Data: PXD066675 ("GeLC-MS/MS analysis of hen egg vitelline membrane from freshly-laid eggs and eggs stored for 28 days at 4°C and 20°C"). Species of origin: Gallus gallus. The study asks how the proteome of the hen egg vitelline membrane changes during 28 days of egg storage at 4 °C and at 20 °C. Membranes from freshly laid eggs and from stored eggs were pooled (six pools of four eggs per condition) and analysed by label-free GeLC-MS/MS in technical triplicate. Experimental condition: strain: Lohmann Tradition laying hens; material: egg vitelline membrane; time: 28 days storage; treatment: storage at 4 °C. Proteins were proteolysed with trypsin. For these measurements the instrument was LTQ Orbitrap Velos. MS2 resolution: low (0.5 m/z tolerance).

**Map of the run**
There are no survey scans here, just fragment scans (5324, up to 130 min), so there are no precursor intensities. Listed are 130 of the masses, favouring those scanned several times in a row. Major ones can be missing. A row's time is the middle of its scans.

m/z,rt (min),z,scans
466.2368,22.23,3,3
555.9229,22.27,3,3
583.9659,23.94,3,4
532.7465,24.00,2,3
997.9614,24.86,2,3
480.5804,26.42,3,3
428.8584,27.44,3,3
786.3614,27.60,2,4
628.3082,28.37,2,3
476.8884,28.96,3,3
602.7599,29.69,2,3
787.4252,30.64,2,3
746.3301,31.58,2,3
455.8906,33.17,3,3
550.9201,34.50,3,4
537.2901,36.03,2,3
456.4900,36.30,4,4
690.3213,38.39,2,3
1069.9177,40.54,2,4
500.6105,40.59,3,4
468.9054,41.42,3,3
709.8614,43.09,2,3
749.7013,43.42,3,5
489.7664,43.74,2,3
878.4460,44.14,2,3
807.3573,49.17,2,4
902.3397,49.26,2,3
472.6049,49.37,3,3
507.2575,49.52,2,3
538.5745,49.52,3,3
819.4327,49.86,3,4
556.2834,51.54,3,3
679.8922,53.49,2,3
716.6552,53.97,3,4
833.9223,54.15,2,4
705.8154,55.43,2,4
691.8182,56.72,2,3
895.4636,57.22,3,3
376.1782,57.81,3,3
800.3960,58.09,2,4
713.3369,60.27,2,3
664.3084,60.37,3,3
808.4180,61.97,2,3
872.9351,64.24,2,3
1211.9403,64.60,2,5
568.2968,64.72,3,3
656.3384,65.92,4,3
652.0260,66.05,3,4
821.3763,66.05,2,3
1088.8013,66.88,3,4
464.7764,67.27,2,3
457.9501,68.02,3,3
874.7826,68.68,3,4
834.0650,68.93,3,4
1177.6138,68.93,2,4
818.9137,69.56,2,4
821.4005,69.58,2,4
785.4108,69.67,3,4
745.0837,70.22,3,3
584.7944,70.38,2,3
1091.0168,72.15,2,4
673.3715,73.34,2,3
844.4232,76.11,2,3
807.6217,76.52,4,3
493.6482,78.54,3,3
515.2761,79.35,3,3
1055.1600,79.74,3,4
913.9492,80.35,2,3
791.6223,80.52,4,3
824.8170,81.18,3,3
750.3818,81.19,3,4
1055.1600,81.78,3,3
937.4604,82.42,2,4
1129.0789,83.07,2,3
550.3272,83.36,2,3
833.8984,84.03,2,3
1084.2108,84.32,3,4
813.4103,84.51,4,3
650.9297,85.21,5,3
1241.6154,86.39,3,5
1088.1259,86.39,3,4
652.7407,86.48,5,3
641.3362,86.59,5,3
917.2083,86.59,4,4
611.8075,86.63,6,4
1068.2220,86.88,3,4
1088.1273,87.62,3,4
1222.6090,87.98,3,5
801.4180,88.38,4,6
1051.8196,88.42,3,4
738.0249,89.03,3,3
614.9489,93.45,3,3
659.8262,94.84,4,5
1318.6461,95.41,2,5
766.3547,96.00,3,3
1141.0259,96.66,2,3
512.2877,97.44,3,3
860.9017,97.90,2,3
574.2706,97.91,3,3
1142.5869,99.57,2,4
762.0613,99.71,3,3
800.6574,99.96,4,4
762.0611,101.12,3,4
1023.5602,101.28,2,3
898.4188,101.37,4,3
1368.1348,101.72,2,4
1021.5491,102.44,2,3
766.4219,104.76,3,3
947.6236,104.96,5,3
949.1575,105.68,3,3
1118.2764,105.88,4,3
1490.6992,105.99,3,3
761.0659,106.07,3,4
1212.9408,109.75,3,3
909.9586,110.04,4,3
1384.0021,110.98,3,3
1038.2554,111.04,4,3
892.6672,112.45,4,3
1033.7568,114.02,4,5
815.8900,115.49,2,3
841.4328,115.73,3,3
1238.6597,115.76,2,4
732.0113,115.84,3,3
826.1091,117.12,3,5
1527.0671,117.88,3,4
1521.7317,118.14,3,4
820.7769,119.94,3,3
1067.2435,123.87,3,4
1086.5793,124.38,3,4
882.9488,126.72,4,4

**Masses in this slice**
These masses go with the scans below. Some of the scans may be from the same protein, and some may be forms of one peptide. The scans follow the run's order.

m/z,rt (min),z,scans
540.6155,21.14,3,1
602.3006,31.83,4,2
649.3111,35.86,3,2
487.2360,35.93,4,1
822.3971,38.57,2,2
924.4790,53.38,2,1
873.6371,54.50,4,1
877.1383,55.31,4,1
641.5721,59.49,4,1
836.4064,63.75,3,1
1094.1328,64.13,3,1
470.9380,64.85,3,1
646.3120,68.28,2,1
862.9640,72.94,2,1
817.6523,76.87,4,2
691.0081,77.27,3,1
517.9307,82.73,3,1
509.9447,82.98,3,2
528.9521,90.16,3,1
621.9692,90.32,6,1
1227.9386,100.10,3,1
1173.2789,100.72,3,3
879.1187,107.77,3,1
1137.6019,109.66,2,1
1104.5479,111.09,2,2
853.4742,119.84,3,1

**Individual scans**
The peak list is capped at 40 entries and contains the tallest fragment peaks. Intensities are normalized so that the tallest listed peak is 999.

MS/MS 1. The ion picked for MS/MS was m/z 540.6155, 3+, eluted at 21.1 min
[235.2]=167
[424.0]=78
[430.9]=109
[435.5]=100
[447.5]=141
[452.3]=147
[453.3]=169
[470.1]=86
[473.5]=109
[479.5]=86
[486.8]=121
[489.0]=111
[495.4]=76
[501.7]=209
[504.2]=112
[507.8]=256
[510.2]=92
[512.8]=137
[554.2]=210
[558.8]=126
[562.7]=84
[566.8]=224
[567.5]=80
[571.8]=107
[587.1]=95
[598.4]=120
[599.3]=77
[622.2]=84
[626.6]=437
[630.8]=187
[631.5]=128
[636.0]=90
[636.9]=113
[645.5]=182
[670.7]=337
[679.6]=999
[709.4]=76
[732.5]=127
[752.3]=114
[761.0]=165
Ranked matches:
1. VYSKIC[+57.0215]HSGSGLVGR	confident
Protein: Clusterin (CLU, A0A8V0Y0J2)
Annotation:
[235.2]=167 a2
[424.0]=78 unassigned
[430.9]=109 unassigned
[435.5]=100 y9^2
[447.5]=141 unassigned
[452.3]=147 unassigned
[453.3]=169 unassigned
[470.1]=86 unassigned
[473.5]=109 unassigned
[479.5]=86 unassigned
[486.8]=121 unassigned
[489.0]=111 unassigned
[495.4]=76 unassigned
[501.7]=209 unassigned
[504.2]=112 unassigned
[507.8]=256 b9-18^2 or y14^3
[510.2]=92 unassigned
[512.8]=137 unassigned
[554.2]=210 unassigned
[558.8]=126 unassigned
[562.7]=84 unassigned
[566.8]=224 unassigned
[567.5]=80 unassigned
[571.8]=107 y11^2
[587.1]=95 unassigned
[598.4]=120 unassigned
[599.3]=77 unassigned
[622.2]=84 unassigned
[626.6]=437 unassigned
[630.8]=187 unassigned
[631.5]=128 unassigned
[636.0]=90 y12^2
[636.9]=113 unassigned
[645.5]=182 y7 or b12^2
[670.7]=337 y13-18^2
[679.6]=999 y13^2
[709.4]=76 unassigned
[732.5]=127 y8
[752.3]=114 unassigned
[761.0]=165 y14^2

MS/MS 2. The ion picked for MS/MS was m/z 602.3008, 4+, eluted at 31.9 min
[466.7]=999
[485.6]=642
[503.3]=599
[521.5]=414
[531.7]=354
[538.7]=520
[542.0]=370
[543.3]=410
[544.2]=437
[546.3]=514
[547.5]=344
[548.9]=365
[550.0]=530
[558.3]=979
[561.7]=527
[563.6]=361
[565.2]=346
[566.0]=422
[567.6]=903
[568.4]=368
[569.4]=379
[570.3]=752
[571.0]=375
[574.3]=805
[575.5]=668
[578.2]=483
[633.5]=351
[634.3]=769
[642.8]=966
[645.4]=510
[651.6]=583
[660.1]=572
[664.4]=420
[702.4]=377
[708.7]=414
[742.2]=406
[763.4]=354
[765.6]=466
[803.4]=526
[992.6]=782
Ranked matches:
1. KGTEFTVNDLQGKTSC[+57.0215]HTGLGR	fairly confident
Protein: Ovotransferrin (P02789)
Annotation:
[466.7]=999 unassigned
[485.6]=642 unassigned
[503.3]=599 y5
[521.5]=414 unassigned
[531.7]=354 unassigned
[538.7]=520 unassigned
[542.0]=370 unassigned
[543.3]=410 unassigned
[544.2]=437 unassigned
[546.3]=514 unassigned
[547.5]=344 unassigned
[548.9]=365 unassigned
[550.0]=530 unassigned
[558.3]=979 unassigned
[561.7]=527 unassigned
[563.6]=361 unassigned
[565.2]=346 unassigned
[566.0]=422 unassigned
[567.6]=903 unassigned
[568.4]=368 unassigned
[569.4]=379 unassigned
[570.3]=752 unassigned
[571.0]=375 unassigned
[574.3]=805 unassigned
[575.5]=668 unassigned
[578.2]=483 unassigned
[633.5]=351 unassigned
[634.3]=769 unassigned
[642.8]=966 unassigned
[645.4]=510 unassigned
[651.6]=583 y12^2
[660.1]=572 unassigned
[664.4]=420 b6
[702.4]=377 unassigned
[708.7]=414 unassigned
[742.2]=406 unassigned
[763.4]=354 b7
[765.6]=466 y14^2
[803.4]=526 unassigned
[992.6]=782 b9

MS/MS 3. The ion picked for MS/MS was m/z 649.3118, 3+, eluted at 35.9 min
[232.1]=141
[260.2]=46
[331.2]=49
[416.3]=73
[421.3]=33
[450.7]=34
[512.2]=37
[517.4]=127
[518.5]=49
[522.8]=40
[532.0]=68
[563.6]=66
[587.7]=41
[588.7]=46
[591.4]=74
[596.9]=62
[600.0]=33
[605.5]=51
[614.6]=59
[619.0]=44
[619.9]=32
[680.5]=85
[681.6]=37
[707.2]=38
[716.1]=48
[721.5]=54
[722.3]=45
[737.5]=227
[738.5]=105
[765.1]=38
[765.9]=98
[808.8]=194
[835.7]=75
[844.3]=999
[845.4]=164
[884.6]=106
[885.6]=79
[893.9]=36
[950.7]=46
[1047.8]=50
Ranked matches:
1. C[+57.0215]VASSHEKYFGYTGALR	confident
Protein: Ovotransferrin (P02789)
Annotation:
[232.1]=141 a2
[260.2]=46 b2
[331.2]=49 b3
[416.3]=73 y4
[421.3]=33 unassigned
[450.7]=34 unassigned
[512.2]=37 unassigned
[517.4]=127 y5
[518.5]=49 y5 iso1
[522.8]=40 b9-18^2
[532.0]=68 b9^2
[563.6]=66 unassigned
[587.7]=41 unassigned
[588.7]=46 unassigned
[591.4]=74 unassigned
[596.9]=62 unassigned
[600.0]=33 unassigned
[605.5]=51 b10^2
[614.6]=59 unassigned
[619.0]=44 unassigned
[619.9]=32 unassigned
[680.5]=85 y6
[681.6]=37 y6 iso1
[707.2]=38 unassigned
[716.1]=48 unassigned
[721.5]=54 y12^2
[722.3]=45 unassigned
[737.5]=227 y7
[738.5]=105 y7 iso1
[765.1]=38 y13^2
[765.9]=98 b13^2
[808.8]=194 y14^2
[835.7]=75 unassigned
[844.3]=999 y15^2
[845.4]=164 unassigned
[884.6]=106 y8
[885.6]=79 unassigned
[893.9]=36 unassigned
[950.7]=46 unassigned
[1047.8]=50 unassigned

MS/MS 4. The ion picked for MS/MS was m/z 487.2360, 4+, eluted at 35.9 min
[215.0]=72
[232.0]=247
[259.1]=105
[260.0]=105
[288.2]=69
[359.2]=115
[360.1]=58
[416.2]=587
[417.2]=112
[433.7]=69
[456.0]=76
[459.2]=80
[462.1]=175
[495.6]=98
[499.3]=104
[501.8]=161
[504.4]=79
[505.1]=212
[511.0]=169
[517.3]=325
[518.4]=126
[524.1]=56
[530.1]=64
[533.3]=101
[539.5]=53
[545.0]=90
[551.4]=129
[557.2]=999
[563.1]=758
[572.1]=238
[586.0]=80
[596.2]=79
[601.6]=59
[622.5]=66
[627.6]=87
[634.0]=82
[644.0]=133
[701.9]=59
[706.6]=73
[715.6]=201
The same neutral mass as scan 3, at another charge and at about the same time. Shared peaks include scan 3's b2, y4 and y5.
Ranked matches:
1. C[+57.0215]VASSHEKYFGYTGALR	confident
Protein: Ovotransferrin (P02789)
Annotation:
[215.0]=72 unassigned
[232.0]=247 a2
[259.1]=105 y5^2
[260.0]=105 b2
[288.2]=69 y2
[359.2]=115 y3
[360.1]=58 unassigned
[416.2]=587 y4
[417.2]=112 y4 iso1
[433.7]=69 y8-18^2
[456.0]=76 unassigned
[459.2]=80 unassigned
[462.1]=175 unassigned
[495.6]=98 unassigned
[499.3]=104 y5-18
[501.8]=161 unassigned
[504.4]=79 unassigned
[505.1]=212 b5
[511.0]=169 unassigned
[517.3]=325 y5
[518.4]=126 y5 iso1
[524.1]=56 unassigned
[530.1]=64 unassigned
[533.3]=101 unassigned
[539.5]=53 unassigned
[545.0]=90 unassigned
[551.4]=129 unassigned
[557.2]=999 unassigned
[563.1]=758 y15^3
[572.1]=238 unassigned
[586.0]=80 unassigned
[596.2]=79 unassigned
[601.6]=59 unassigned
[622.5]=66 unassigned
[627.6]=87 unassigned
[634.0]=82 b11^2
[644.0]=133 unassigned
[701.9]=59 unassigned
[706.6]=73 unassigned
[715.6]=201 b12^2

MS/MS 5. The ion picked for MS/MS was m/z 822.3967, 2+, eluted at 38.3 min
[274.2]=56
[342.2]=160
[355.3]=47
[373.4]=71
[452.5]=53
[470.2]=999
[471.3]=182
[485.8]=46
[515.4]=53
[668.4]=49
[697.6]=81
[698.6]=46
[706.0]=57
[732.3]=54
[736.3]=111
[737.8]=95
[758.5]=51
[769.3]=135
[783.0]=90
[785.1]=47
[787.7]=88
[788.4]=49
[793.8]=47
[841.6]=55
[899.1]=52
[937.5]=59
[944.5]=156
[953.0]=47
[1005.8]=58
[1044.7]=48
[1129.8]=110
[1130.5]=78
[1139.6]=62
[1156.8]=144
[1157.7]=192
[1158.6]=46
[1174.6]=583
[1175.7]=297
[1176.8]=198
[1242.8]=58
Ranked matches:
1. LC[+57.0215]QLC[+57.0215]QGSGGIPPEK	confident
Protein: Ovotransferrin (P02789)
Annotation:
[274.2]=56 b2
[342.2]=160 unassigned
[355.3]=47 y3-18
[373.4]=71 y3
[452.5]=53 y4-18
[470.2]=999 y4
[471.3]=182 y4 iso1
[485.8]=46 unassigned
[515.4]=53 b4
[668.4]=49 unassigned
[697.6]=81 y7
[698.6]=46 y7 iso1
[706.0]=57 unassigned
[732.3]=54 unassigned
[736.3]=111 unassigned
[737.8]=95 unassigned
[758.5]=51 unassigned
[769.3]=135 unassigned
[783.0]=90 unassigned
[785.1]=47 unassigned
[787.7]=88 unassigned
[788.4]=49 unassigned
[793.8]=47 unassigned
[841.6]=55 y9
[899.1]=52 unassigned
[937.5]=59 unassigned
[944.5]=156 unassigned
[953.0]=47 unassigned
[1005.8]=58 unassigned
[1044.7]=48 b10-17
[1129.8]=110 y11
[1130.5]=78 unassigned
[1139.6]=62 unassigned
[1156.8]=144 b11-18
[1157.7]=192 b11-17
[1158.6]=46 b11-17 iso1
[1174.6]=583 b11
[1175.7]=297 b11 iso1
[1176.8]=198 unassigned
[1242.8]=58 y12

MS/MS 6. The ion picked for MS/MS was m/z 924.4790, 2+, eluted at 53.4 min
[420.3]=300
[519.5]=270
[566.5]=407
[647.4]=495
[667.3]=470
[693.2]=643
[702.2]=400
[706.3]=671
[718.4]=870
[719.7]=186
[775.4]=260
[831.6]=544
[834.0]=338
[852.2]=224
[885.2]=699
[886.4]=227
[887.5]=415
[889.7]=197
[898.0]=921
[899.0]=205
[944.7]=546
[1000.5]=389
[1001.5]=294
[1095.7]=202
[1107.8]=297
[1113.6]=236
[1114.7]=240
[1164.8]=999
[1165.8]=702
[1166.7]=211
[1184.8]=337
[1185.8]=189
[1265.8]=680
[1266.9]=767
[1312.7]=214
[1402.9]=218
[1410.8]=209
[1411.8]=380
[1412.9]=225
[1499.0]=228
Ranked matches:
1. QSTEHTGYLLAQVSSVK	confident
Protein: Ovocalyxin-32 (Q90YI1)
Annotation:
[420.3]=300 y4
[519.5]=270 y5
[566.5]=407 unassigned
[647.4]=495 y6
[667.3]=470 b6-17
[693.2]=643 unassigned
[702.2]=400 y13^2
[706.3]=671 unassigned
[718.4]=870 y7
[719.7]=186 unassigned
[775.4]=260 unassigned
[831.6]=544 y8
[834.0]=338 unassigned
[852.2]=224 unassigned
[885.2]=699 unassigned
[886.4]=227 b8-18
[887.5]=415 b8-17
[889.7]=197 unassigned
[898.0]=921 unassigned
[899.0]=205 unassigned
[944.7]=546 y9
[1000.5]=389 b9-17
[1001.5]=294 b9-17 iso1
[1095.7]=202 unassigned
[1107.8]=297 y10
[1113.6]=236 b10-17
[1114.7]=240 unassigned
[1164.8]=999 y11
[1165.8]=702 y11 iso1
[1166.7]=211 unassigned
[1184.8]=337 unassigned
[1185.8]=189 unassigned
[1265.8]=680 y12
[1266.9]=767 unassigned
[1312.7]=214 b12-17
[1402.9]=218 y13
[1410.8]=209 b13-18
[1411.8]=380 b13-17
[1412.9]=225 b13-17 iso1
[1499.0]=228 b14-17

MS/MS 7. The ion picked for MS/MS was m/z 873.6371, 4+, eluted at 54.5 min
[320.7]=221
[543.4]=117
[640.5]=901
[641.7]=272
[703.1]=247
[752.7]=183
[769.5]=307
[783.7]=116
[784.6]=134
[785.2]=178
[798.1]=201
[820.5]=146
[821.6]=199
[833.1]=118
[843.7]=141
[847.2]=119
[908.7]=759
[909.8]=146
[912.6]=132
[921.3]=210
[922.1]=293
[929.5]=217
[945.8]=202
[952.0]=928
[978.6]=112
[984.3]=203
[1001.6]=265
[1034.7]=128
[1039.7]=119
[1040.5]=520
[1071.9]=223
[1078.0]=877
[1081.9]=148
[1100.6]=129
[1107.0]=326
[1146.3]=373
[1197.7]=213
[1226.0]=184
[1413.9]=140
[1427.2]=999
Ranked matches:
1. ARNTWVPVEGSRDVC[+57.0215]NC[+57.0215]C[+57.0215]ETGNC[+57.0215]EPPALSR	fairly confident
Protein: Zona pellucida sperm-binding protein 3 (ZP3, P79762)
Annotation:
[320.7]=221 y6^2
[543.4]=117 y5
[640.5]=901 y6
[641.7]=272 unassigned
[703.1]=247 unassigned
[752.7]=183 unassigned
[769.5]=307 y7
[783.7]=116 unassigned
[784.6]=134 b14^2
[785.2]=178 unassigned
[798.1]=201 b20^3
[820.5]=146 unassigned
[821.6]=199 unassigned
[833.1]=118 unassigned
[843.7]=141 unassigned
[847.2]=119 unassigned
[908.7]=759 b23^3
[909.8]=146 unassigned
[912.6]=132 b16-18^2 or y8-17
[921.3]=210 unassigned
[922.1]=293 unassigned
[929.5]=217 y8
[945.8]=202 unassigned
[952.0]=928 unassigned
[978.6]=112 unassigned
[984.3]=203 unassigned
[1001.6]=265 b17^2
[1034.7]=128 unassigned
[1039.7]=119 unassigned
[1040.5]=520 unassigned
[1071.9]=223 unassigned
[1078.0]=877 unassigned
[1081.9]=148 b18^2
[1100.6]=129 y10
[1107.0]=326 unassigned
[1146.3]=373 b19^2
[1197.7]=213 b11
[1226.0]=184 unassigned
[1413.9]=140 unassigned
[1427.2]=999 unassigned

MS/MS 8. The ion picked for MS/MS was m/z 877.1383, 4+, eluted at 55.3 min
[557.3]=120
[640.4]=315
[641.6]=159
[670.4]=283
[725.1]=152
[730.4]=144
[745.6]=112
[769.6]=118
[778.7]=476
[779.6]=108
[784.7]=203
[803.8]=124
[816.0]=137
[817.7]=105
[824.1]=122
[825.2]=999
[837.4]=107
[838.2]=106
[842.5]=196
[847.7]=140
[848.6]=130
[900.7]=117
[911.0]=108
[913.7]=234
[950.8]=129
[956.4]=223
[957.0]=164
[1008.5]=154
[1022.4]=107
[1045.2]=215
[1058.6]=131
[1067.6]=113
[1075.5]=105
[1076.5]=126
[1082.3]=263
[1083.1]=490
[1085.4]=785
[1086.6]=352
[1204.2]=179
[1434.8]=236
Ranked matches: none found

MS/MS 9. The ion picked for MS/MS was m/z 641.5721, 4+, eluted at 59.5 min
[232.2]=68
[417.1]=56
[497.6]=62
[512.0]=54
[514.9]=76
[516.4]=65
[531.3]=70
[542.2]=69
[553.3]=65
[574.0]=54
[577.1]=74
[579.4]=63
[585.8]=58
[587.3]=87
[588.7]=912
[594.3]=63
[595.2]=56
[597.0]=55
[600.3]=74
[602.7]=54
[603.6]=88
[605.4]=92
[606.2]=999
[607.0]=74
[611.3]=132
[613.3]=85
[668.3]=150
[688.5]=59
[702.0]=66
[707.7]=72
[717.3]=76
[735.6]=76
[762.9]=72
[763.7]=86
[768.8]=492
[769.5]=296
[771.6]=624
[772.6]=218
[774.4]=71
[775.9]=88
Ranked matches:
1. C[+57.0215]VTVTSKFVPSKDNPEEEVLER	fairly confident
Protein: Joining chain of multimeric IgA and IgM (JCHAIN, E1BY93)
Annotation:
[232.2]=68 a2
[417.1]=56 y3
[497.6]=62 unassigned
[512.0]=54 unassigned
[514.9]=76 unassigned
[516.4]=65 y4
[531.3]=70 unassigned
[542.2]=69 unassigned
[553.3]=65 unassigned
[574.0]=54 unassigned
[577.1]=74 unassigned
[579.4]=63 unassigned
[585.8]=58 unassigned
[587.3]=87 unassigned
[588.7]=912 unassigned
[594.3]=63 unassigned
[595.2]=56 unassigned
[597.0]=55 unassigned
[600.3]=74 unassigned
[602.7]=54 unassigned
[603.6]=88 b11^2
[605.4]=92 unassigned
[606.2]=999 unassigned
[607.0]=74 unassigned
[611.3]=132 unassigned
[613.3]=85 unassigned
[668.3]=150 b12^2 or y17^3
[688.5]=59 unassigned
[702.0]=66 unassigned
[707.7]=72 unassigned
[717.3]=76 unassigned
[735.6]=76 unassigned
[762.9]=72 unassigned
[763.7]=86 unassigned
[768.8]=492 y20^3
[769.5]=296 unassigned
[771.6]=624 y13^2
[772.6]=218 unassigned
[774.4]=71 y6
[775.9]=88 unassigned

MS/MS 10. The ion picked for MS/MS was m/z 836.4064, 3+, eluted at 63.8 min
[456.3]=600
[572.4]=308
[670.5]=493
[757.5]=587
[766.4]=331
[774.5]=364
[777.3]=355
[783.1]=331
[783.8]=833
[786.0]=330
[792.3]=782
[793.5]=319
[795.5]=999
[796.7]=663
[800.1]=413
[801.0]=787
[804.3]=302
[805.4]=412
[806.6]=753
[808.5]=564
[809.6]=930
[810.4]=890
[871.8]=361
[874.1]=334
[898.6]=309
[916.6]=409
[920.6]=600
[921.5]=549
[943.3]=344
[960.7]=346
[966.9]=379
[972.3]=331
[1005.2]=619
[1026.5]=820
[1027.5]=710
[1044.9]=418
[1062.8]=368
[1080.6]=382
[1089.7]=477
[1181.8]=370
Ranked matches:
1. LNRNPTIDGEESTC[+57.0215]YSVDPVLK	fairly confident
Protein: Vitellogenin-1 (VTG1, P87498)
Annotation:
[456.3]=600 y4
[572.4]=308 unassigned
[670.5]=493 y6
[757.5]=587 y7
[766.4]=331 unassigned
[774.5]=364 unassigned
[777.3]=355 unassigned
[783.1]=331 unassigned
[783.8]=833 unassigned
[786.0]=330 unassigned
[792.3]=782 y14^2
[793.5]=319 unassigned
[795.5]=999 unassigned
[796.7]=663 unassigned
[800.1]=413 unassigned
[801.0]=787 unassigned
[804.3]=302 unassigned
[805.4]=412 unassigned
[806.6]=753 unassigned
[808.5]=564 unassigned
[809.6]=930 unassigned
[810.4]=890 unassigned
[871.8]=361 unassigned
[874.1]=334 unassigned
[898.6]=309 unassigned
[916.6]=409 unassigned
[920.6]=600 y8
[921.5]=549 unassigned
[943.3]=344 unassigned
[960.7]=346 unassigned
[966.9]=379 unassigned
[972.3]=331 unassigned
[1005.2]=619 unassigned
[1026.5]=820 b18^2
[1027.5]=710 unassigned
[1044.9]=418 unassigned
[1062.8]=368 y19^2
[1080.6]=382 y9
[1089.7]=477 unassigned
[1181.8]=370 unassigned

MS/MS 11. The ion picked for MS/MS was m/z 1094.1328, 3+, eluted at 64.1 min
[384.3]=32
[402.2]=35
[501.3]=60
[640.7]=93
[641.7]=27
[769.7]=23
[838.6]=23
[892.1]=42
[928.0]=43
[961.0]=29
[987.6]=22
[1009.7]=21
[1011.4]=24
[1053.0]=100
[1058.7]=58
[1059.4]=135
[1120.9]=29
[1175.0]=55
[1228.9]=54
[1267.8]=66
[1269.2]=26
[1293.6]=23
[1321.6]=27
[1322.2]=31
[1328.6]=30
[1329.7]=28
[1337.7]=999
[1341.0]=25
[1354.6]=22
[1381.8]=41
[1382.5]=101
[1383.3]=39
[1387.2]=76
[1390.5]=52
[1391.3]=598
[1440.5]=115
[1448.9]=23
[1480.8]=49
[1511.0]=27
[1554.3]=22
Ranked matches: no peptide assigned

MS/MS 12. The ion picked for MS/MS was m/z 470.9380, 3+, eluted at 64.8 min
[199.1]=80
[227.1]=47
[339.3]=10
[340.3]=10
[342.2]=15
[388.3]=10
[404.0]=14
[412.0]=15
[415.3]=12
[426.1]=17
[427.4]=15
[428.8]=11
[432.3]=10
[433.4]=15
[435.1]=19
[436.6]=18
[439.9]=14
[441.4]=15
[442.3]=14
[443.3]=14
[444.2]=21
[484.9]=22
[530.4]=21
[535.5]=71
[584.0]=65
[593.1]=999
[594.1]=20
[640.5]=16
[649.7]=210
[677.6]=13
Ranked matches:
1. LLDTYKFAALQK	confident
Protein: Mucin-6 (MUC6, F1NBL0)
Annotation:
[199.1]=80 a2
[227.1]=47 b2
[339.3]=10 unassigned
[340.3]=10 unassigned
[342.2]=15 unassigned
[388.3]=10 unassigned
[404.0]=14 unassigned
[412.0]=15 unassigned
[415.3]=12 unassigned
[426.1]=17 unassigned
[427.4]=15 unassigned
[428.8]=11 unassigned
[432.3]=10 unassigned
[433.4]=15 unassigned
[435.1]=19 unassigned
[436.6]=18 unassigned
[439.9]=14 unassigned
[441.4]=15 unassigned
[442.3]=14 unassigned
[443.3]=14 unassigned
[444.2]=21 unassigned
[484.9]=22 y8^2
[530.4]=21 y5
[535.5]=71 y9^2
[584.0]=65 y10-18^2
[593.1]=999 y10^2
[594.1]=20 unassigned
[640.5]=16 unassigned
[649.7]=210 y11^2
[677.6]=13 unassigned

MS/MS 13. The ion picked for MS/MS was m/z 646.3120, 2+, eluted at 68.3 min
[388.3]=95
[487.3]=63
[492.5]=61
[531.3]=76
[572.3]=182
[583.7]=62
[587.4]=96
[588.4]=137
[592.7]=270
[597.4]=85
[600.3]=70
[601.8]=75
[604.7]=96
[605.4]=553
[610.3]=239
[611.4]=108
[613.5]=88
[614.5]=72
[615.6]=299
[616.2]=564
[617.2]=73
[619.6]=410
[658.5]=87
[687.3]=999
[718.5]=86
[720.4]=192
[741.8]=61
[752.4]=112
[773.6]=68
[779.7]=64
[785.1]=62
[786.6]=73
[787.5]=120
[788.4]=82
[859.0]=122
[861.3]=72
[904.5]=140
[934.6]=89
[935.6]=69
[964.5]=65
Ranked matches:
1. TLINYDPSPASN	leaning
Protein: Zona pellucida sperm-binding protein 3 (ZP3, P79762), if the peptide is right
Annotation:
[388.3]=95 y4
[487.3]=63 unassigned
[492.5]=61 unassigned
[531.3]=76 unassigned
[572.3]=182 y6
[583.7]=62 unassigned
[587.4]=96 b5-18
[588.4]=137 b5-17
[592.7]=270 unassigned
[597.4]=85 unassigned
[600.3]=70 unassigned
[601.8]=75 unassigned
[604.7]=96 unassigned
[605.4]=553 b5
[610.3]=239 unassigned
[611.4]=108 unassigned
[613.5]=88 unassigned
[614.5]=72 unassigned
[615.6]=299 unassigned
[616.2]=564 unassigned
[617.2]=73 unassigned
[619.6]=410 unassigned
[658.5]=87 unassigned
[687.3]=999 y7
[718.5]=86 unassigned
[720.4]=192 b6
[741.8]=61 unassigned
[752.4]=112 unassigned
[773.6]=68 unassigned
[779.7]=64 unassigned
[785.1]=62 unassigned
[786.6]=73 unassigned
[787.5]=120 unassigned
[788.4]=82 unassigned
[859.0]=122 unassigned
[861.3]=72 unassigned
[904.5]=140 b8
[934.6]=89 unassigned
[935.6]=69 unassigned
[964.5]=65 y9

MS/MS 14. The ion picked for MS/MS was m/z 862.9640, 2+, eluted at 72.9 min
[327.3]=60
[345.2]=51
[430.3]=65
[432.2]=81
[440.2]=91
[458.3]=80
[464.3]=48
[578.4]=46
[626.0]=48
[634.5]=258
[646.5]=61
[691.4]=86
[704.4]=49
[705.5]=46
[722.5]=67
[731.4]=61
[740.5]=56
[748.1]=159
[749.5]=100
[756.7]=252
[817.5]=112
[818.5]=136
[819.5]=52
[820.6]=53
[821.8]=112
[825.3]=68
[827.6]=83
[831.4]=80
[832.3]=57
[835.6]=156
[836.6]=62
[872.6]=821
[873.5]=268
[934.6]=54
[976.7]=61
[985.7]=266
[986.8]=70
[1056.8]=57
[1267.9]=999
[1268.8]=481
Ranked matches:
1. ISGSIPNALPEQTELR	fairly confident
Protein: Angiopoietin-related protein 3 (ANGPTL3, A0A8V0ZPK2)
Annotation:
[327.3]=60 b4-18
[345.2]=51 b4
[430.3]=65 a5
[432.2]=81 unassigned
[440.2]=91 b5-18
[458.3]=80 b5
[464.3]=48 unassigned
[578.4]=46 unassigned
[626.0]=48 unassigned
[634.5]=258 y11^2
[646.5]=61 y5
[691.4]=86 unassigned
[704.4]=49 unassigned
[705.5]=46 unassigned
[722.5]=67 b8-18
[731.4]=61 unassigned
[740.5]=56 b8
[748.1]=159 unassigned
[749.5]=100 unassigned
[756.7]=252 unassigned
[817.5]=112 unassigned
[818.5]=136 unassigned
[819.5]=52 unassigned
[820.6]=53 unassigned
[821.8]=112 unassigned
[825.3]=68 unassigned
[827.6]=83 unassigned
[831.4]=80 unassigned
[832.3]=57 unassigned
[835.6]=156 b9-18
[836.6]=62 unassigned
[872.6]=821 y7
[873.5]=268 y7 iso1
[934.6]=54 unassigned
[976.7]=61 unassigned
[985.7]=266 y8
[986.8]=70 y8 iso1
[1056.8]=57 y9
[1267.9]=999 y11
[1268.8]=481 y11 iso1

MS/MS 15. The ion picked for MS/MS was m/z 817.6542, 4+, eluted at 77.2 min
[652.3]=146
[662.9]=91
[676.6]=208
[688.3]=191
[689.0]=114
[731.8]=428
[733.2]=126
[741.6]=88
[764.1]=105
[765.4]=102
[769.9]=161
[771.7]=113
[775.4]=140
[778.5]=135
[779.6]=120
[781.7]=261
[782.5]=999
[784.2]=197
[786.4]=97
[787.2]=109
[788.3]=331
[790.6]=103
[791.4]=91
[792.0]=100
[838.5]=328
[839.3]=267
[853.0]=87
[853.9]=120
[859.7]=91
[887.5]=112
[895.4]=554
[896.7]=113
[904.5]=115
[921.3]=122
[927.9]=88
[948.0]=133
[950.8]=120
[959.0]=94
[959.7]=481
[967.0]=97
Ranked matches:
1. ADLHVDMGP[+15.9949]DGNLQLLTSAC[+57.0215]RPTVQAQSTR	doubtful
2. ADLHVDM[+15.9949]GPDGNLQLLTSAC[+57.0215]RPTVQAQSTR	doubtful
Protein: OvoglobulinG2 type AA (G2, I0J172), if the peptide is right
Annotation (best match):
[652.3]=146 unassigned
[662.9]=91 unassigned
[676.6]=208 unassigned
[688.3]=191 unassigned
[689.0]=114 unassigned
[731.8]=428 unassigned
[733.2]=126 unassigned
[741.6]=88 unassigned
[764.1]=105 unassigned
[765.4]=102 unassigned
[769.9]=161 unassigned
[771.7]=113 unassigned
[775.4]=140 unassigned
[778.5]=135 unassigned
[779.6]=120 unassigned
[781.7]=261 unassigned
[782.5]=999 b7
[784.2]=197 unassigned
[786.4]=97 unassigned
[787.2]=109 unassigned
[788.3]=331 unassigned
[790.6]=103 unassigned
[791.4]=91 unassigned
[792.0]=100 unassigned
[838.5]=328 y15^2
[839.3]=267 b8
[853.0]=87 unassigned
[853.9]=120 unassigned
[859.7]=91 unassigned
[887.5]=112 unassigned
[895.4]=554 unassigned
[896.7]=113 unassigned
[904.5]=115 unassigned
[921.3]=122 unassigned
[927.9]=88 unassigned
[948.0]=133 unassigned
[950.8]=120 unassigned
[959.0]=94 y17^2
[959.7]=481 unassigned
[967.0]=97 unassigned

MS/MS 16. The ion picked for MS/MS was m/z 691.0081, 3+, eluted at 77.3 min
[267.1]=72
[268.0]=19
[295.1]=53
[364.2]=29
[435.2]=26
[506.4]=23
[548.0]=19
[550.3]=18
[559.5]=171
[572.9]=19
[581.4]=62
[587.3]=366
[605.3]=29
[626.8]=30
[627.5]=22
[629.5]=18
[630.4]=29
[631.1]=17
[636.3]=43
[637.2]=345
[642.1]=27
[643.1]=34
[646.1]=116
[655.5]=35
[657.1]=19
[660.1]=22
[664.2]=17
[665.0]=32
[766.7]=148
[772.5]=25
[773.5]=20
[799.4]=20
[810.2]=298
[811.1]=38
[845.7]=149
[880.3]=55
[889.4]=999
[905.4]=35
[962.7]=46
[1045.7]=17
Ranked matches:
1. FFSASC[+57.0215]VPGATIEQKLC[+57.0215]R	fairly confident
Protein: Ovotransferrin (P02789)
Annotation:
[267.1]=72 a2
[268.0]=19 unassigned
[295.1]=53 b2
[364.2]=29 b3-18
[435.2]=26 b4-18
[506.4]=23 unassigned
[548.0]=19 unassigned
[550.3]=18 unassigned
[559.5]=171 y4-17 or y9^2
[572.9]=19 unassigned
[581.4]=62 unassigned
[587.3]=366 y16-18^3
[605.3]=29 unassigned
[626.8]=30 unassigned
[627.5]=22 unassigned
[629.5]=18 unassigned
[630.4]=29 unassigned
[631.1]=17 unassigned
[636.3]=43 unassigned
[637.2]=345 y11^2
[642.1]=27 unassigned
[643.1]=34 unassigned
[646.1]=116 unassigned
[655.5]=35 unassigned
[657.1]=19 unassigned
[660.1]=22 unassigned
[664.2]=17 unassigned
[665.0]=32 unassigned
[766.7]=148 y13^2
[772.5]=25 unassigned
[773.5]=20 unassigned
[799.4]=20 b7
[810.2]=298 y14^2
[811.1]=38 unassigned
[845.7]=149 y15^2
[880.3]=55 unassigned
[889.4]=999 y16^2
[905.4]=35 unassigned
[962.7]=46 y17^2
[1045.7]=17 unassigned

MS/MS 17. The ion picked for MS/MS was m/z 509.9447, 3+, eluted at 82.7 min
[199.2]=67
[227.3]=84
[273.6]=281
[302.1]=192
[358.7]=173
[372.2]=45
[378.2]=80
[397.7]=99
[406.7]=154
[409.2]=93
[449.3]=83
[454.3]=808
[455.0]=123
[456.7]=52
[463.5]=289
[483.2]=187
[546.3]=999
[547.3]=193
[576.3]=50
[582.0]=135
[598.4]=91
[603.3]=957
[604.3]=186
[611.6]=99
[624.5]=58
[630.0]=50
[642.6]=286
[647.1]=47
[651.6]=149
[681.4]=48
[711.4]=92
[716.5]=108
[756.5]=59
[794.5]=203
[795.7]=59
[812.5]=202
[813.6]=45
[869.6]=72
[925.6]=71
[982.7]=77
Ranked matches:
1. LINAADLTLGPAAC[+57.0215]K	confident
Protein: Zona pellucida sperm-binding protein 3 (ZP3, P79762)
Annotation:
[199.2]=67 a2
[227.3]=84 b2
[273.6]=281 y5^2
[302.1]=192 y6^2
[358.7]=173 y7^2
[372.2]=45 unassigned
[378.2]=80 y3
[397.7]=99 b8-18^2
[406.7]=154 b8^2
[409.2]=93 y8^2
[449.3]=83 y4
[454.3]=808 b9-18^2
[455.0]=123 unassigned
[456.7]=52 y9-18^2
[463.5]=289 b9^2
[483.2]=187 b5
[546.3]=999 y5
[547.3]=193 y5 iso1
[576.3]=50 unassigned
[582.0]=135 unassigned
[598.4]=91 b6
[603.3]=957 y6
[604.3]=186 y6 iso1
[611.6]=99 b13^2
[624.5]=58 unassigned
[630.0]=50 unassigned
[642.6]=286 y13-18^2
[647.1]=47 unassigned
[651.6]=149 y13^2
[681.4]=48 unassigned
[711.4]=92 b7
[716.5]=108 y7
[756.5]=59 unassigned
[794.5]=203 unassigned
[795.7]=59 unassigned
[812.5]=202 b8
[813.6]=45 b8 iso1
[869.6]=72 unassigned
[925.6]=71 b9
[982.7]=77 b10

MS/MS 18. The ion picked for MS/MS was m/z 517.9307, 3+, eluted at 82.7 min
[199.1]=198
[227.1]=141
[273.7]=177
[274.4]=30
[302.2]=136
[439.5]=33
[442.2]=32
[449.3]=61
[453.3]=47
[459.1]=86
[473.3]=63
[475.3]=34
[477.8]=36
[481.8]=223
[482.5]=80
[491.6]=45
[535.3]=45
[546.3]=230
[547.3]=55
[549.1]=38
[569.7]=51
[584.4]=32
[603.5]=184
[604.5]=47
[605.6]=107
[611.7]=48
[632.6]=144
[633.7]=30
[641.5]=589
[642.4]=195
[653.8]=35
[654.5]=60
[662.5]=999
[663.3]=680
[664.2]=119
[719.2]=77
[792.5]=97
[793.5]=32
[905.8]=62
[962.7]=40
Ranked matches:
1. LINAADLTLGPAAC[+57.0215]K with an aluminium ion in place of three protons (+23.958 Da) (unlocalised)	tentative
Protein: Zona pellucida sperm-binding protein 3 (ZP3, P79762), if the peptide is right
Annotation:
[199.1]=198 a2
[227.1]=141 b2
[273.7]=177 y5^2
[274.4]=30 unassigned
[302.2]=136 y6^2
[439.5]=33 unassigned
[442.2]=32 unassigned
[449.3]=61 y4
[453.3]=47 unassigned
[459.1]=86 unassigned
[473.3]=63 unassigned
[475.3]=34 b9^2
[477.8]=36 unassigned
[481.8]=223 unassigned
[482.5]=80 unassigned
[491.6]=45 unassigned
[535.3]=45 y10^2
[546.3]=230 y5
[547.3]=55 y5 iso1
[549.1]=38 unassigned
[569.7]=51 unassigned
[584.4]=32 unassigned
[603.5]=184 y6
[604.5]=47 y6 iso1
[605.6]=107 unassigned
[611.7]=48 unassigned
[632.6]=144 unassigned
[633.7]=30 unassigned
[641.5]=589 unassigned
[642.4]=195 unassigned
[653.8]=35 unassigned
[654.5]=60 y13-18^2
[662.5]=999 unassigned
[663.3]=680 unassigned
[664.2]=119 unassigned
[719.2]=77 unassigned
[792.5]=97 unassigned
[793.5]=32 unassigned
[905.8]=62 unassigned
[962.7]=40 unassigned

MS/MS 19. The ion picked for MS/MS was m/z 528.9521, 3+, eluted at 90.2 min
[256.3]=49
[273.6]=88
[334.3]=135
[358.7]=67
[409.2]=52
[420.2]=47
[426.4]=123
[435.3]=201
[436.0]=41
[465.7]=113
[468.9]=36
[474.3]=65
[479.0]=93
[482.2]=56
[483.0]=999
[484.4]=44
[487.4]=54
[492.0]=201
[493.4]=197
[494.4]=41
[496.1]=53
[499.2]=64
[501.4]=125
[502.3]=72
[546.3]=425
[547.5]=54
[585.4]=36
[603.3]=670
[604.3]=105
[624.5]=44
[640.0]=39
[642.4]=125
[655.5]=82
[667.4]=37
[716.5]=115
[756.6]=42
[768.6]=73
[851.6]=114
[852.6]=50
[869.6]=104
Ranked matches:
1. LINAAD[+57.0215]LTLGPAAC[+57.0215]K	doubtful
2. [+57.0215]-LINAADLTLGPAAC[+57.0215]K	doubtful
Protein: Zona pellucida sperm-binding protein 3 (ZP3, P79762), if the peptide is right
Annotation (best match):
[256.3]=49 unassigned
[273.6]=88 unassigned
[334.3]=135 unassigned
[358.7]=67 y7^2
[409.2]=52 y8^2
[420.2]=47 unassigned
[426.4]=123 b8-18^2
[435.3]=201 b8^2
[436.0]=41 unassigned
[465.7]=113 y9^2
[468.9]=36 unassigned
[474.3]=65 unassigned
[479.0]=93 unassigned
[482.2]=56 unassigned
[483.0]=999 b9-18^2
[484.4]=44 unassigned
[487.4]=54 unassigned
[492.0]=201 b9^2
[493.4]=197 unassigned
[494.4]=41 unassigned
[496.1]=53 unassigned
[499.2]=64 unassigned
[501.4]=125 unassigned
[502.3]=72 unassigned
[546.3]=425 y5
[547.5]=54 y5 iso1
[585.4]=36 y6-18
[603.3]=670 y6
[604.3]=105 y6 iso1
[624.5]=44 unassigned
[640.0]=39 b13^2
[642.4]=125 unassigned
[655.5]=82 b6
[667.4]=37 unassigned
[716.5]=115 y7
[756.6]=42 unassigned
[768.6]=73 b7
[851.6]=114 b8-18
[852.6]=50 unassigned
[869.6]=104 b8

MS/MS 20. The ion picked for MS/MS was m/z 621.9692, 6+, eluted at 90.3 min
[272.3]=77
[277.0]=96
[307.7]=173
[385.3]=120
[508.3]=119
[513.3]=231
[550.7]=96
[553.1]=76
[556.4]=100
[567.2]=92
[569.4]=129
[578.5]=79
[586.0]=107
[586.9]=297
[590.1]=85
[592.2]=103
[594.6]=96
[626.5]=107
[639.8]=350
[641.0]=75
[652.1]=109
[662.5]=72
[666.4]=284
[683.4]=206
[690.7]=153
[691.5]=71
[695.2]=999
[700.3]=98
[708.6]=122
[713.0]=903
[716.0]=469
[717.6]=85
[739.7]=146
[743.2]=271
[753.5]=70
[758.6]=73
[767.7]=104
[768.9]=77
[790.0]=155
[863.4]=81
Ranked matches: no peptide assigned

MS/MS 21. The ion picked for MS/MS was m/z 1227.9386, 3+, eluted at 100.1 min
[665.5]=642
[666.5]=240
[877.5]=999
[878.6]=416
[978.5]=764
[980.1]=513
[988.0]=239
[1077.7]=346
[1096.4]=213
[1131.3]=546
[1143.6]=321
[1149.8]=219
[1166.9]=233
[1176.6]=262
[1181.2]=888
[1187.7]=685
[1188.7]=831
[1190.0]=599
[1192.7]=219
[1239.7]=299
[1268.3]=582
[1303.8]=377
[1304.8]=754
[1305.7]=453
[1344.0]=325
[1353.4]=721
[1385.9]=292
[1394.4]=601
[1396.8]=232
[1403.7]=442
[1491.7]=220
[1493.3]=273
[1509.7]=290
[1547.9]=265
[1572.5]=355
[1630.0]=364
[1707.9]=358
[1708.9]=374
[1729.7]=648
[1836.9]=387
Ranked matches:
1. H[+15.9949]SSLNAAHNTVTFAAGLHEC[+57.0215]GSVVQVTPDTLIYR	doubtful
2. HSSLNAAH[+15.9949]NTVTFAAGLHEC[+57.0215]GSVVQVTPDTLIYR	doubtful
Protein: Zona pellucida sperm-binding protein 3 (ZP3, P79762), if the peptide is right
Annotation (best match):
[665.5]=642 y5
[666.5]=240 y5 iso1
[877.5]=999 y7
[878.6]=416 y7 iso1
[978.5]=764 y8
[980.1]=513 unassigned
[988.0]=239 unassigned
[1077.7]=346 y9
[1096.4]=213 b21^2
[1131.3]=546 b22-18^2
[1143.6]=321 y21^2
[1149.8]=219 unassigned
[1166.9]=233 unassigned
[1176.6]=262 unassigned
[1181.2]=888 unassigned
[1187.7]=685 unassigned
[1188.7]=831 y10-17
[1190.0]=599 b23^2
[1192.7]=219 unassigned
[1239.7]=299 unassigned
[1268.3]=582 unassigned
[1303.8]=377 unassigned
[1304.8]=754 y11
[1305.7]=453 y11 iso1
[1344.0]=325 unassigned
[1353.4]=721 unassigned
[1385.9]=292 y12-18
[1394.4]=601 b27-18^2
[1396.8]=232 b13
[1403.7]=442 unassigned
[1491.7]=220 unassigned
[1493.3]=273 y27^2
[1509.7]=290 unassigned
[1547.9]=265 y14
[1572.5]=355 unassigned
[1630.0]=364 unassigned
[1707.9]=358 y15
[1708.9]=374 unassigned
[1729.7]=648 unassigned
[1836.9]=387 y16

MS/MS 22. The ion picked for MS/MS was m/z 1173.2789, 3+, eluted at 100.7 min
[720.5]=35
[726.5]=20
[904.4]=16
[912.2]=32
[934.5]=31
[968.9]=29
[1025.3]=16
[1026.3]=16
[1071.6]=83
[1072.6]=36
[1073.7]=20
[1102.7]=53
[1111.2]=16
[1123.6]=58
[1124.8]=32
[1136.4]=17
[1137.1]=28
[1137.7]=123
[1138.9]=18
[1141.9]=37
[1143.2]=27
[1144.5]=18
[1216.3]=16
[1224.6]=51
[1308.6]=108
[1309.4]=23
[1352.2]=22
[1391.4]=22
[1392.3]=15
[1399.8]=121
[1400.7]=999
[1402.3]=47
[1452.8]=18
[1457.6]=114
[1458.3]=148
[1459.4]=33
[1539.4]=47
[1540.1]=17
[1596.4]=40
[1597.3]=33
Ranked matches:
1. TLINYDPSPASNPVIIRTNPAVIPIEC[+57.0215]HYPR	fairly confident
Protein: Zona pellucida sperm-binding protein 3 (ZP3, P79762)
Annotation:
[720.5]=35 b6
[726.5]=20 unassigned
[904.4]=16 unassigned
[912.2]=32 y15^2
[934.5]=31 unassigned
[968.9]=29 unassigned
[1025.3]=16 unassigned
[1026.3]=16 unassigned
[1071.6]=83 y8
[1072.6]=36 unassigned
[1073.7]=20 unassigned
[1102.7]=53 unassigned
[1111.2]=16 unassigned
[1123.6]=58 unassigned
[1124.8]=32 unassigned
[1136.4]=17 unassigned
[1137.1]=28 unassigned
[1137.7]=123 unassigned
[1138.9]=18 unassigned
[1141.9]=37 unassigned
[1143.2]=27 unassigned
[1144.5]=18 unassigned
[1216.3]=16 unassigned
[1224.6]=51 b23^2
[1308.6]=108 unassigned
[1309.4]=23 unassigned
[1352.2]=22 unassigned
[1391.4]=22 unassigned
[1392.3]=15 unassigned
[1399.8]=121 y25^2
[1400.7]=999 unassigned
[1402.3]=47 unassigned
[1452.8]=18 unassigned
[1457.6]=114 y26^2
[1458.3]=148 unassigned
[1459.4]=33 unassigned
[1539.4]=47 unassigned
[1540.1]=17 unassigned
[1596.4]=40 unassigned
[1597.3]=33 unassigned

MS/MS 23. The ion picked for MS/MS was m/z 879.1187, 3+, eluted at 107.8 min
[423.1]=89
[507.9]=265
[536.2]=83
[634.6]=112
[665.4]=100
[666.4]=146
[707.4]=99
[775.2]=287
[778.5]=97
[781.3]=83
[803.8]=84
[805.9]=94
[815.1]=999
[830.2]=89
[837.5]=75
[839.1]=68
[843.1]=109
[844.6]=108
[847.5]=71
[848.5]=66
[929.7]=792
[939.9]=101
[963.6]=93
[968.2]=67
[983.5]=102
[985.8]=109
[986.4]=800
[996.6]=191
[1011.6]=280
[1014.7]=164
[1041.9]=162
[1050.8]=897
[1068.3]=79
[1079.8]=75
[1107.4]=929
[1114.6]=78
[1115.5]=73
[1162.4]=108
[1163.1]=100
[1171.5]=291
Ranked matches:
1. FFQLEINDPYTGPVPLDDKLASR	fairly confident
Protein: Long intergenic non-protein coding RNA 954 (LINC00954, A0A8V0XAA5)
Annotation:
[423.1]=89 b3
[507.9]=265 y9^2
[536.2]=83 b4
[634.6]=112 y12^2
[665.4]=100 b5
[666.4]=146 unassigned
[707.4]=99 unassigned
[775.2]=287 unassigned
[778.5]=97 b6
[781.3]=83 y21^3
[803.8]=84 unassigned
[805.9]=94 unassigned
[815.1]=999 y15^2
[830.2]=89 y22^3
[837.5]=75 unassigned
[839.1]=68 unassigned
[843.1]=109 unassigned
[844.6]=108 unassigned
[847.5]=71 unassigned
[848.5]=66 unassigned
[929.7]=792 y17^2
[939.9]=101 unassigned
[963.6]=93 unassigned
[968.2]=67 unassigned
[983.5]=102 unassigned
[985.8]=109 unassigned
[986.4]=800 y18^2
[996.6]=191 y9-18
[1011.6]=280 unassigned
[1014.7]=164 y9
[1041.9]=162 unassigned
[1050.8]=897 y19^2
[1068.3]=79 unassigned
[1079.8]=75 unassigned
[1107.4]=929 y20^2
[1114.6]=78 unassigned
[1115.5]=73 unassigned
[1162.4]=108 y21-18^2
[1163.1]=100 unassigned
[1171.5]=291 y21^2

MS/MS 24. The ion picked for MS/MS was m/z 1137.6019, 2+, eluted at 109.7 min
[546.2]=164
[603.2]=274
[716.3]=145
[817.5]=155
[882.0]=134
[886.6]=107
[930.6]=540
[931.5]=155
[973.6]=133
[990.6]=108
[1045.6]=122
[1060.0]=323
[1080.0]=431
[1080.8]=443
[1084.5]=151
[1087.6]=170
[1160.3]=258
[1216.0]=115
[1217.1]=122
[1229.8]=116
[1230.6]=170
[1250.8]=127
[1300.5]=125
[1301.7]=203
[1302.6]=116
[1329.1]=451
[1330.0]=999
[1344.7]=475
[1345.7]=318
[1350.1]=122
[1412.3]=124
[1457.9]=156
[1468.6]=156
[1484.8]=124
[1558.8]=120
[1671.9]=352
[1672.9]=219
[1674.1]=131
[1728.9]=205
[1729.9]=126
Relative to scan 17, the neutral mass is about 746.38 Da heavier. The peaks in common include scan 17's y5, y6 and y7. Shifted by that mass: that scan's b2 to 973.6 (b9 here), b5 to 1229.8 (b12 here), b6 to 1344.7 (b13 here), b7 to 1457.9 (b14 here), b8 to 1558.8 (b15 here).
Ranked matches:
1. DLFGTGRLINAADLTLGPAAC[+57.0215]K	fairly confident
Protein: Zona pellucida sperm-binding protein 3 (ZP3, P79762)
Annotation:
[546.2]=164 y5
[603.2]=274 y6
[716.3]=145 y7
[817.5]=155 y8
[882.0]=134 unassigned
[886.6]=107 unassigned
[930.6]=540 y9
[931.5]=155 y9 iso1
[973.6]=133 b9
[990.6]=108 unassigned
[1045.6]=122 y10
[1060.0]=323 unassigned
[1080.0]=431 y21^2
[1080.8]=443 unassigned
[1084.5]=151 unassigned
[1087.6]=170 b10
[1160.3]=258 unassigned
[1216.0]=115 unassigned
[1217.1]=122 unassigned
[1229.8]=116 b12
[1230.6]=170 unassigned
[1250.8]=127 unassigned
[1300.5]=125 unassigned
[1301.7]=203 y13
[1302.6]=116 y13 iso1
[1329.1]=451 unassigned
[1330.0]=999 unassigned
[1344.7]=475 b13
[1345.7]=318 b13 iso1
[1350.1]=122 unassigned
[1412.3]=124 unassigned
[1457.9]=156 b14
[1468.6]=156 unassigned
[1484.8]=124 unassigned
[1558.8]=120 b15
[1671.9]=352 b16
[1672.9]=219 b16 iso1
[1674.1]=131 unassigned
[1728.9]=205 b17
[1729.9]=126 b17 iso1

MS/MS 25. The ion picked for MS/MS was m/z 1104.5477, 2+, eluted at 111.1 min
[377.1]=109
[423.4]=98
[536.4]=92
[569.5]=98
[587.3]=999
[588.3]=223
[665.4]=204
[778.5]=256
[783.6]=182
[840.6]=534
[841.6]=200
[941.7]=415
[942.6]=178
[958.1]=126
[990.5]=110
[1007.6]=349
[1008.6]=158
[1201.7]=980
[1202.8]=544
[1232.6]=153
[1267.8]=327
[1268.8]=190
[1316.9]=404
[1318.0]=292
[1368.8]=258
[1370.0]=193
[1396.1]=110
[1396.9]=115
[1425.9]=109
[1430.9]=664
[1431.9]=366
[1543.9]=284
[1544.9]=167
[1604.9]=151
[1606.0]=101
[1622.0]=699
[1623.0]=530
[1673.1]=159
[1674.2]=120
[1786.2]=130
Relative to scan 23, this peptide measures about 427.25 Da lighter. The peaks in common include scan 23's b3, b4, b5 and b6. Shifted by that mass: scan 23's y9 to 587.3 (y5 here).
Ranked matches:
1. FFQLEINDPYTGPVPLDDK	confident
Protein: Long intergenic non-protein coding RNA 954 (LINC00954, A0A8V0XAA5)
Annotation:
[377.1]=109 y3
[423.4]=98 b3
[536.4]=92 b4
[569.5]=98 y5-18
[587.3]=999 y5
[588.3]=223 y5 iso1
[665.4]=204 b5
[778.5]=256 b6
[783.6]=182 y7
[840.6]=534 y8
[841.6]=200 y8 iso1
[941.7]=415 y9
[942.6]=178 y9 iso1
[958.1]=126 unassigned
[990.5]=110 b8-17
[1007.6]=349 b8
[1008.6]=158 b8 iso1
[1201.7]=980 y11
[1202.8]=544 y11 iso1
[1232.6]=153 unassigned
[1267.8]=327 b10
[1268.8]=190 b10 iso1
[1316.9]=404 y12
[1318.0]=292 y12 iso1
[1368.8]=258 b11
[1370.0]=193 b11 iso1
[1396.1]=110 unassigned
[1396.9]=115 unassigned
[1425.9]=109 b12
[1430.9]=664 y13
[1431.9]=366 y13 iso1
[1543.9]=284 y14
[1544.9]=167 y14 iso1
[1604.9]=151 b14-17
[1606.0]=101 b14-17 iso1
[1622.0]=699 b14
[1623.0]=530 b14 iso1
[1673.1]=159 y15
[1674.2]=120 y15 iso1
[1786.2]=130 y16

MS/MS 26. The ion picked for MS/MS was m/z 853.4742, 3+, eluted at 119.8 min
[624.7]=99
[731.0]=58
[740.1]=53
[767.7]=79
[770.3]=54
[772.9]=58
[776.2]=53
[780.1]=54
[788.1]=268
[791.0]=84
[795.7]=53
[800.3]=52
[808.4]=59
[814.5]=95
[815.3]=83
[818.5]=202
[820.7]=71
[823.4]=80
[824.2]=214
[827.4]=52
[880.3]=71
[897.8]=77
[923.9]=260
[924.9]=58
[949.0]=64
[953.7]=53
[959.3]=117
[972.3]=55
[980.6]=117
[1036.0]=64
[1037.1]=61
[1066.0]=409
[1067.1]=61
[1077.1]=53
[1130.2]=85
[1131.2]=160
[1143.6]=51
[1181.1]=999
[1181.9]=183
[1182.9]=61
Ranked matches:
1. VVTEGNLSLGELVGRWFLVGVASR	fairly confident
Protein: Complement C8 gamma chain (C8G, A0A8V1A8R6)
Annotation:
[624.7]=99 y11^2
[731.0]=58 unassigned
[740.1]=53 unassigned
[767.7]=79 unassigned
[770.3]=54 unassigned
[772.9]=58 unassigned
[776.2]=53 unassigned
[780.1]=54 unassigned
[788.1]=268 unassigned
[791.0]=84 unassigned
[795.7]=53 unassigned
[800.3]=52 b8
[808.4]=59 unassigned
[814.5]=95 y15-18^2 or y23-18^3
[815.3]=83 unassigned
[818.5]=202 unassigned
[820.7]=71 unassigned
[823.4]=80 y15^2
[824.2]=214 unassigned
[827.4]=52 unassigned
[880.3]=71 unassigned
[897.8]=77 unassigned
[923.9]=260 y17^2
[924.9]=58 unassigned
[949.0]=64 unassigned
[953.7]=53 unassigned
[959.3]=117 unassigned
[972.3]=55 unassigned
[980.6]=117 unassigned
[1036.0]=64 unassigned
[1037.1]=61 unassigned
[1066.0]=409 y20^2
[1067.1]=61 unassigned
[1077.1]=53 unassigned
[1130.2]=85 y21^2
[1131.2]=160 unassigned
[1143.6]=51 unassigned
[1181.1]=999 y22^2
[1181.9]=183 unassigned
[1182.9]=61 unassigned

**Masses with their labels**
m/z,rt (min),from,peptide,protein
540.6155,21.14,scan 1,VYSKIC[+57.0215]HSGSGLVGR,CLU
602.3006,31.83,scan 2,KGTEFTVNDLQGKTSC[+57.0215]HTGLGR,Ovotransferrin (P02789)
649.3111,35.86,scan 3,C[+57.0215]VASSHEKYFGYTGALR,Ovotransferrin (P02789)
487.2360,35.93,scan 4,C[+57.0215]VASSHEKYFGYTGALR,Ovotransferrin (P02789)
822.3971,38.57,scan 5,LC[+57.0215]QLC[+57.0215]QGSGGIPPEK,Ovotransferrin (P02789)
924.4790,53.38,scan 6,QSTEHTGYLLAQVSSVK,Ovocalyxin-32 (Q90YI1)
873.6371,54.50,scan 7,ARNTWVPVEGSRDVC[+57.0215]NC[+57.0215]C[+57.0215]ETGNC[+57.0215]EPPALSR,ZP3
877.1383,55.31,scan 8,not assigned,-
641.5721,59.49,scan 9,C[+57.0215]VTVTSKFVPSKDNPEEEVLER,JCHAIN
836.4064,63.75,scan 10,LNRNPTIDGEESTC[+57.0215]YSVDPVLK,VTG1
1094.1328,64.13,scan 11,not assigned,-
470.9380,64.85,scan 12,LLDTYKFAALQK,MUC6
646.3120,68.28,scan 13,TLINYDPSPASN (uncertain),"ZP3, if the peptide is right"
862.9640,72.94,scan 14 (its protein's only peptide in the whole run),ISGSIPNALPEQTELR,ANGPTL3 (rests on one peptide)
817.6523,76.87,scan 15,ADLHVDMGP[+15.9949]DGNLQLLTSAC[+57.0215]RPTVQAQSTR (only a guess),"OvoglobulinG2 type AA (I0J172), if the peptide is right"
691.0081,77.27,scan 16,FFSASC[+57.0215]VPGATIEQKLC[+57.0215]R,Ovotransferrin (P02789)
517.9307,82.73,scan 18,"LINAADLTLGPAAC[+57.0215]K, carrying an aluminium ion in place of three protons (+23.958 Da) at an undetermined site (only a guess)","ZP3, if the peptide is right"
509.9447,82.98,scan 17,LINAADLTLGPAAC[+57.0215]K,ZP3
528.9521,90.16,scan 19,LINAAD[+57.0215]LTLGPAAC[+57.0215]K (only a guess),"ZP3, if the peptide is right"
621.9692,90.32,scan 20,not assigned,-
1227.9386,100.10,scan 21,H[+15.9949]SSLNAAHNTVTFAAGLHEC[+57.0215]GSVVQVTPDTLIYR (only a guess),"ZP3, if the peptide is right"
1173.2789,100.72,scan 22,TLINYDPSPASNPVIIRTNPAVIPIEC[+57.0215]HYPR,ZP3
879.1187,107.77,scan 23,FFQLEINDPYTGPVPLDDKLASR,Long intergenic non-protein coding RNA 954 (A0A8V0XAA5)
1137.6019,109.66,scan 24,DLFGTGRLINAADLTLGPAAC[+57.0215]K,ZP3
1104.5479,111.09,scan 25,FFQLEINDPYTGPVPLDDK,Long intergenic non-protein coding RNA 954 (A0A8V0XAA5)
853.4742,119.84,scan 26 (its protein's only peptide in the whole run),VVTEGNLSLGELVGRWFLVGVASR,C8G (rests on one peptide)

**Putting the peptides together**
- Scans 2, 3, 4, 5 and 16: 4 peptides of Ovotransferrin (P02789). These scans cover residues 119-140, 174-191 and 517-548 of its 705 residues.
- Scans 7, 17, 22 and 24: 4 peptides of Zona pellucida sperm-binding protein 3 (ZP3, P79762). These scans cover residues 70-91, 126-156 and 318-347 of its 437 residues. Scans 13, 18, 19 and 21 may belong here too.
- Scans 23 and 25: 2 peptides of Long intergenic non-protein coding RNA 954 (LINC00954, A0A8V0XAA5). These scans cover residues 51-73 of its 911 residues.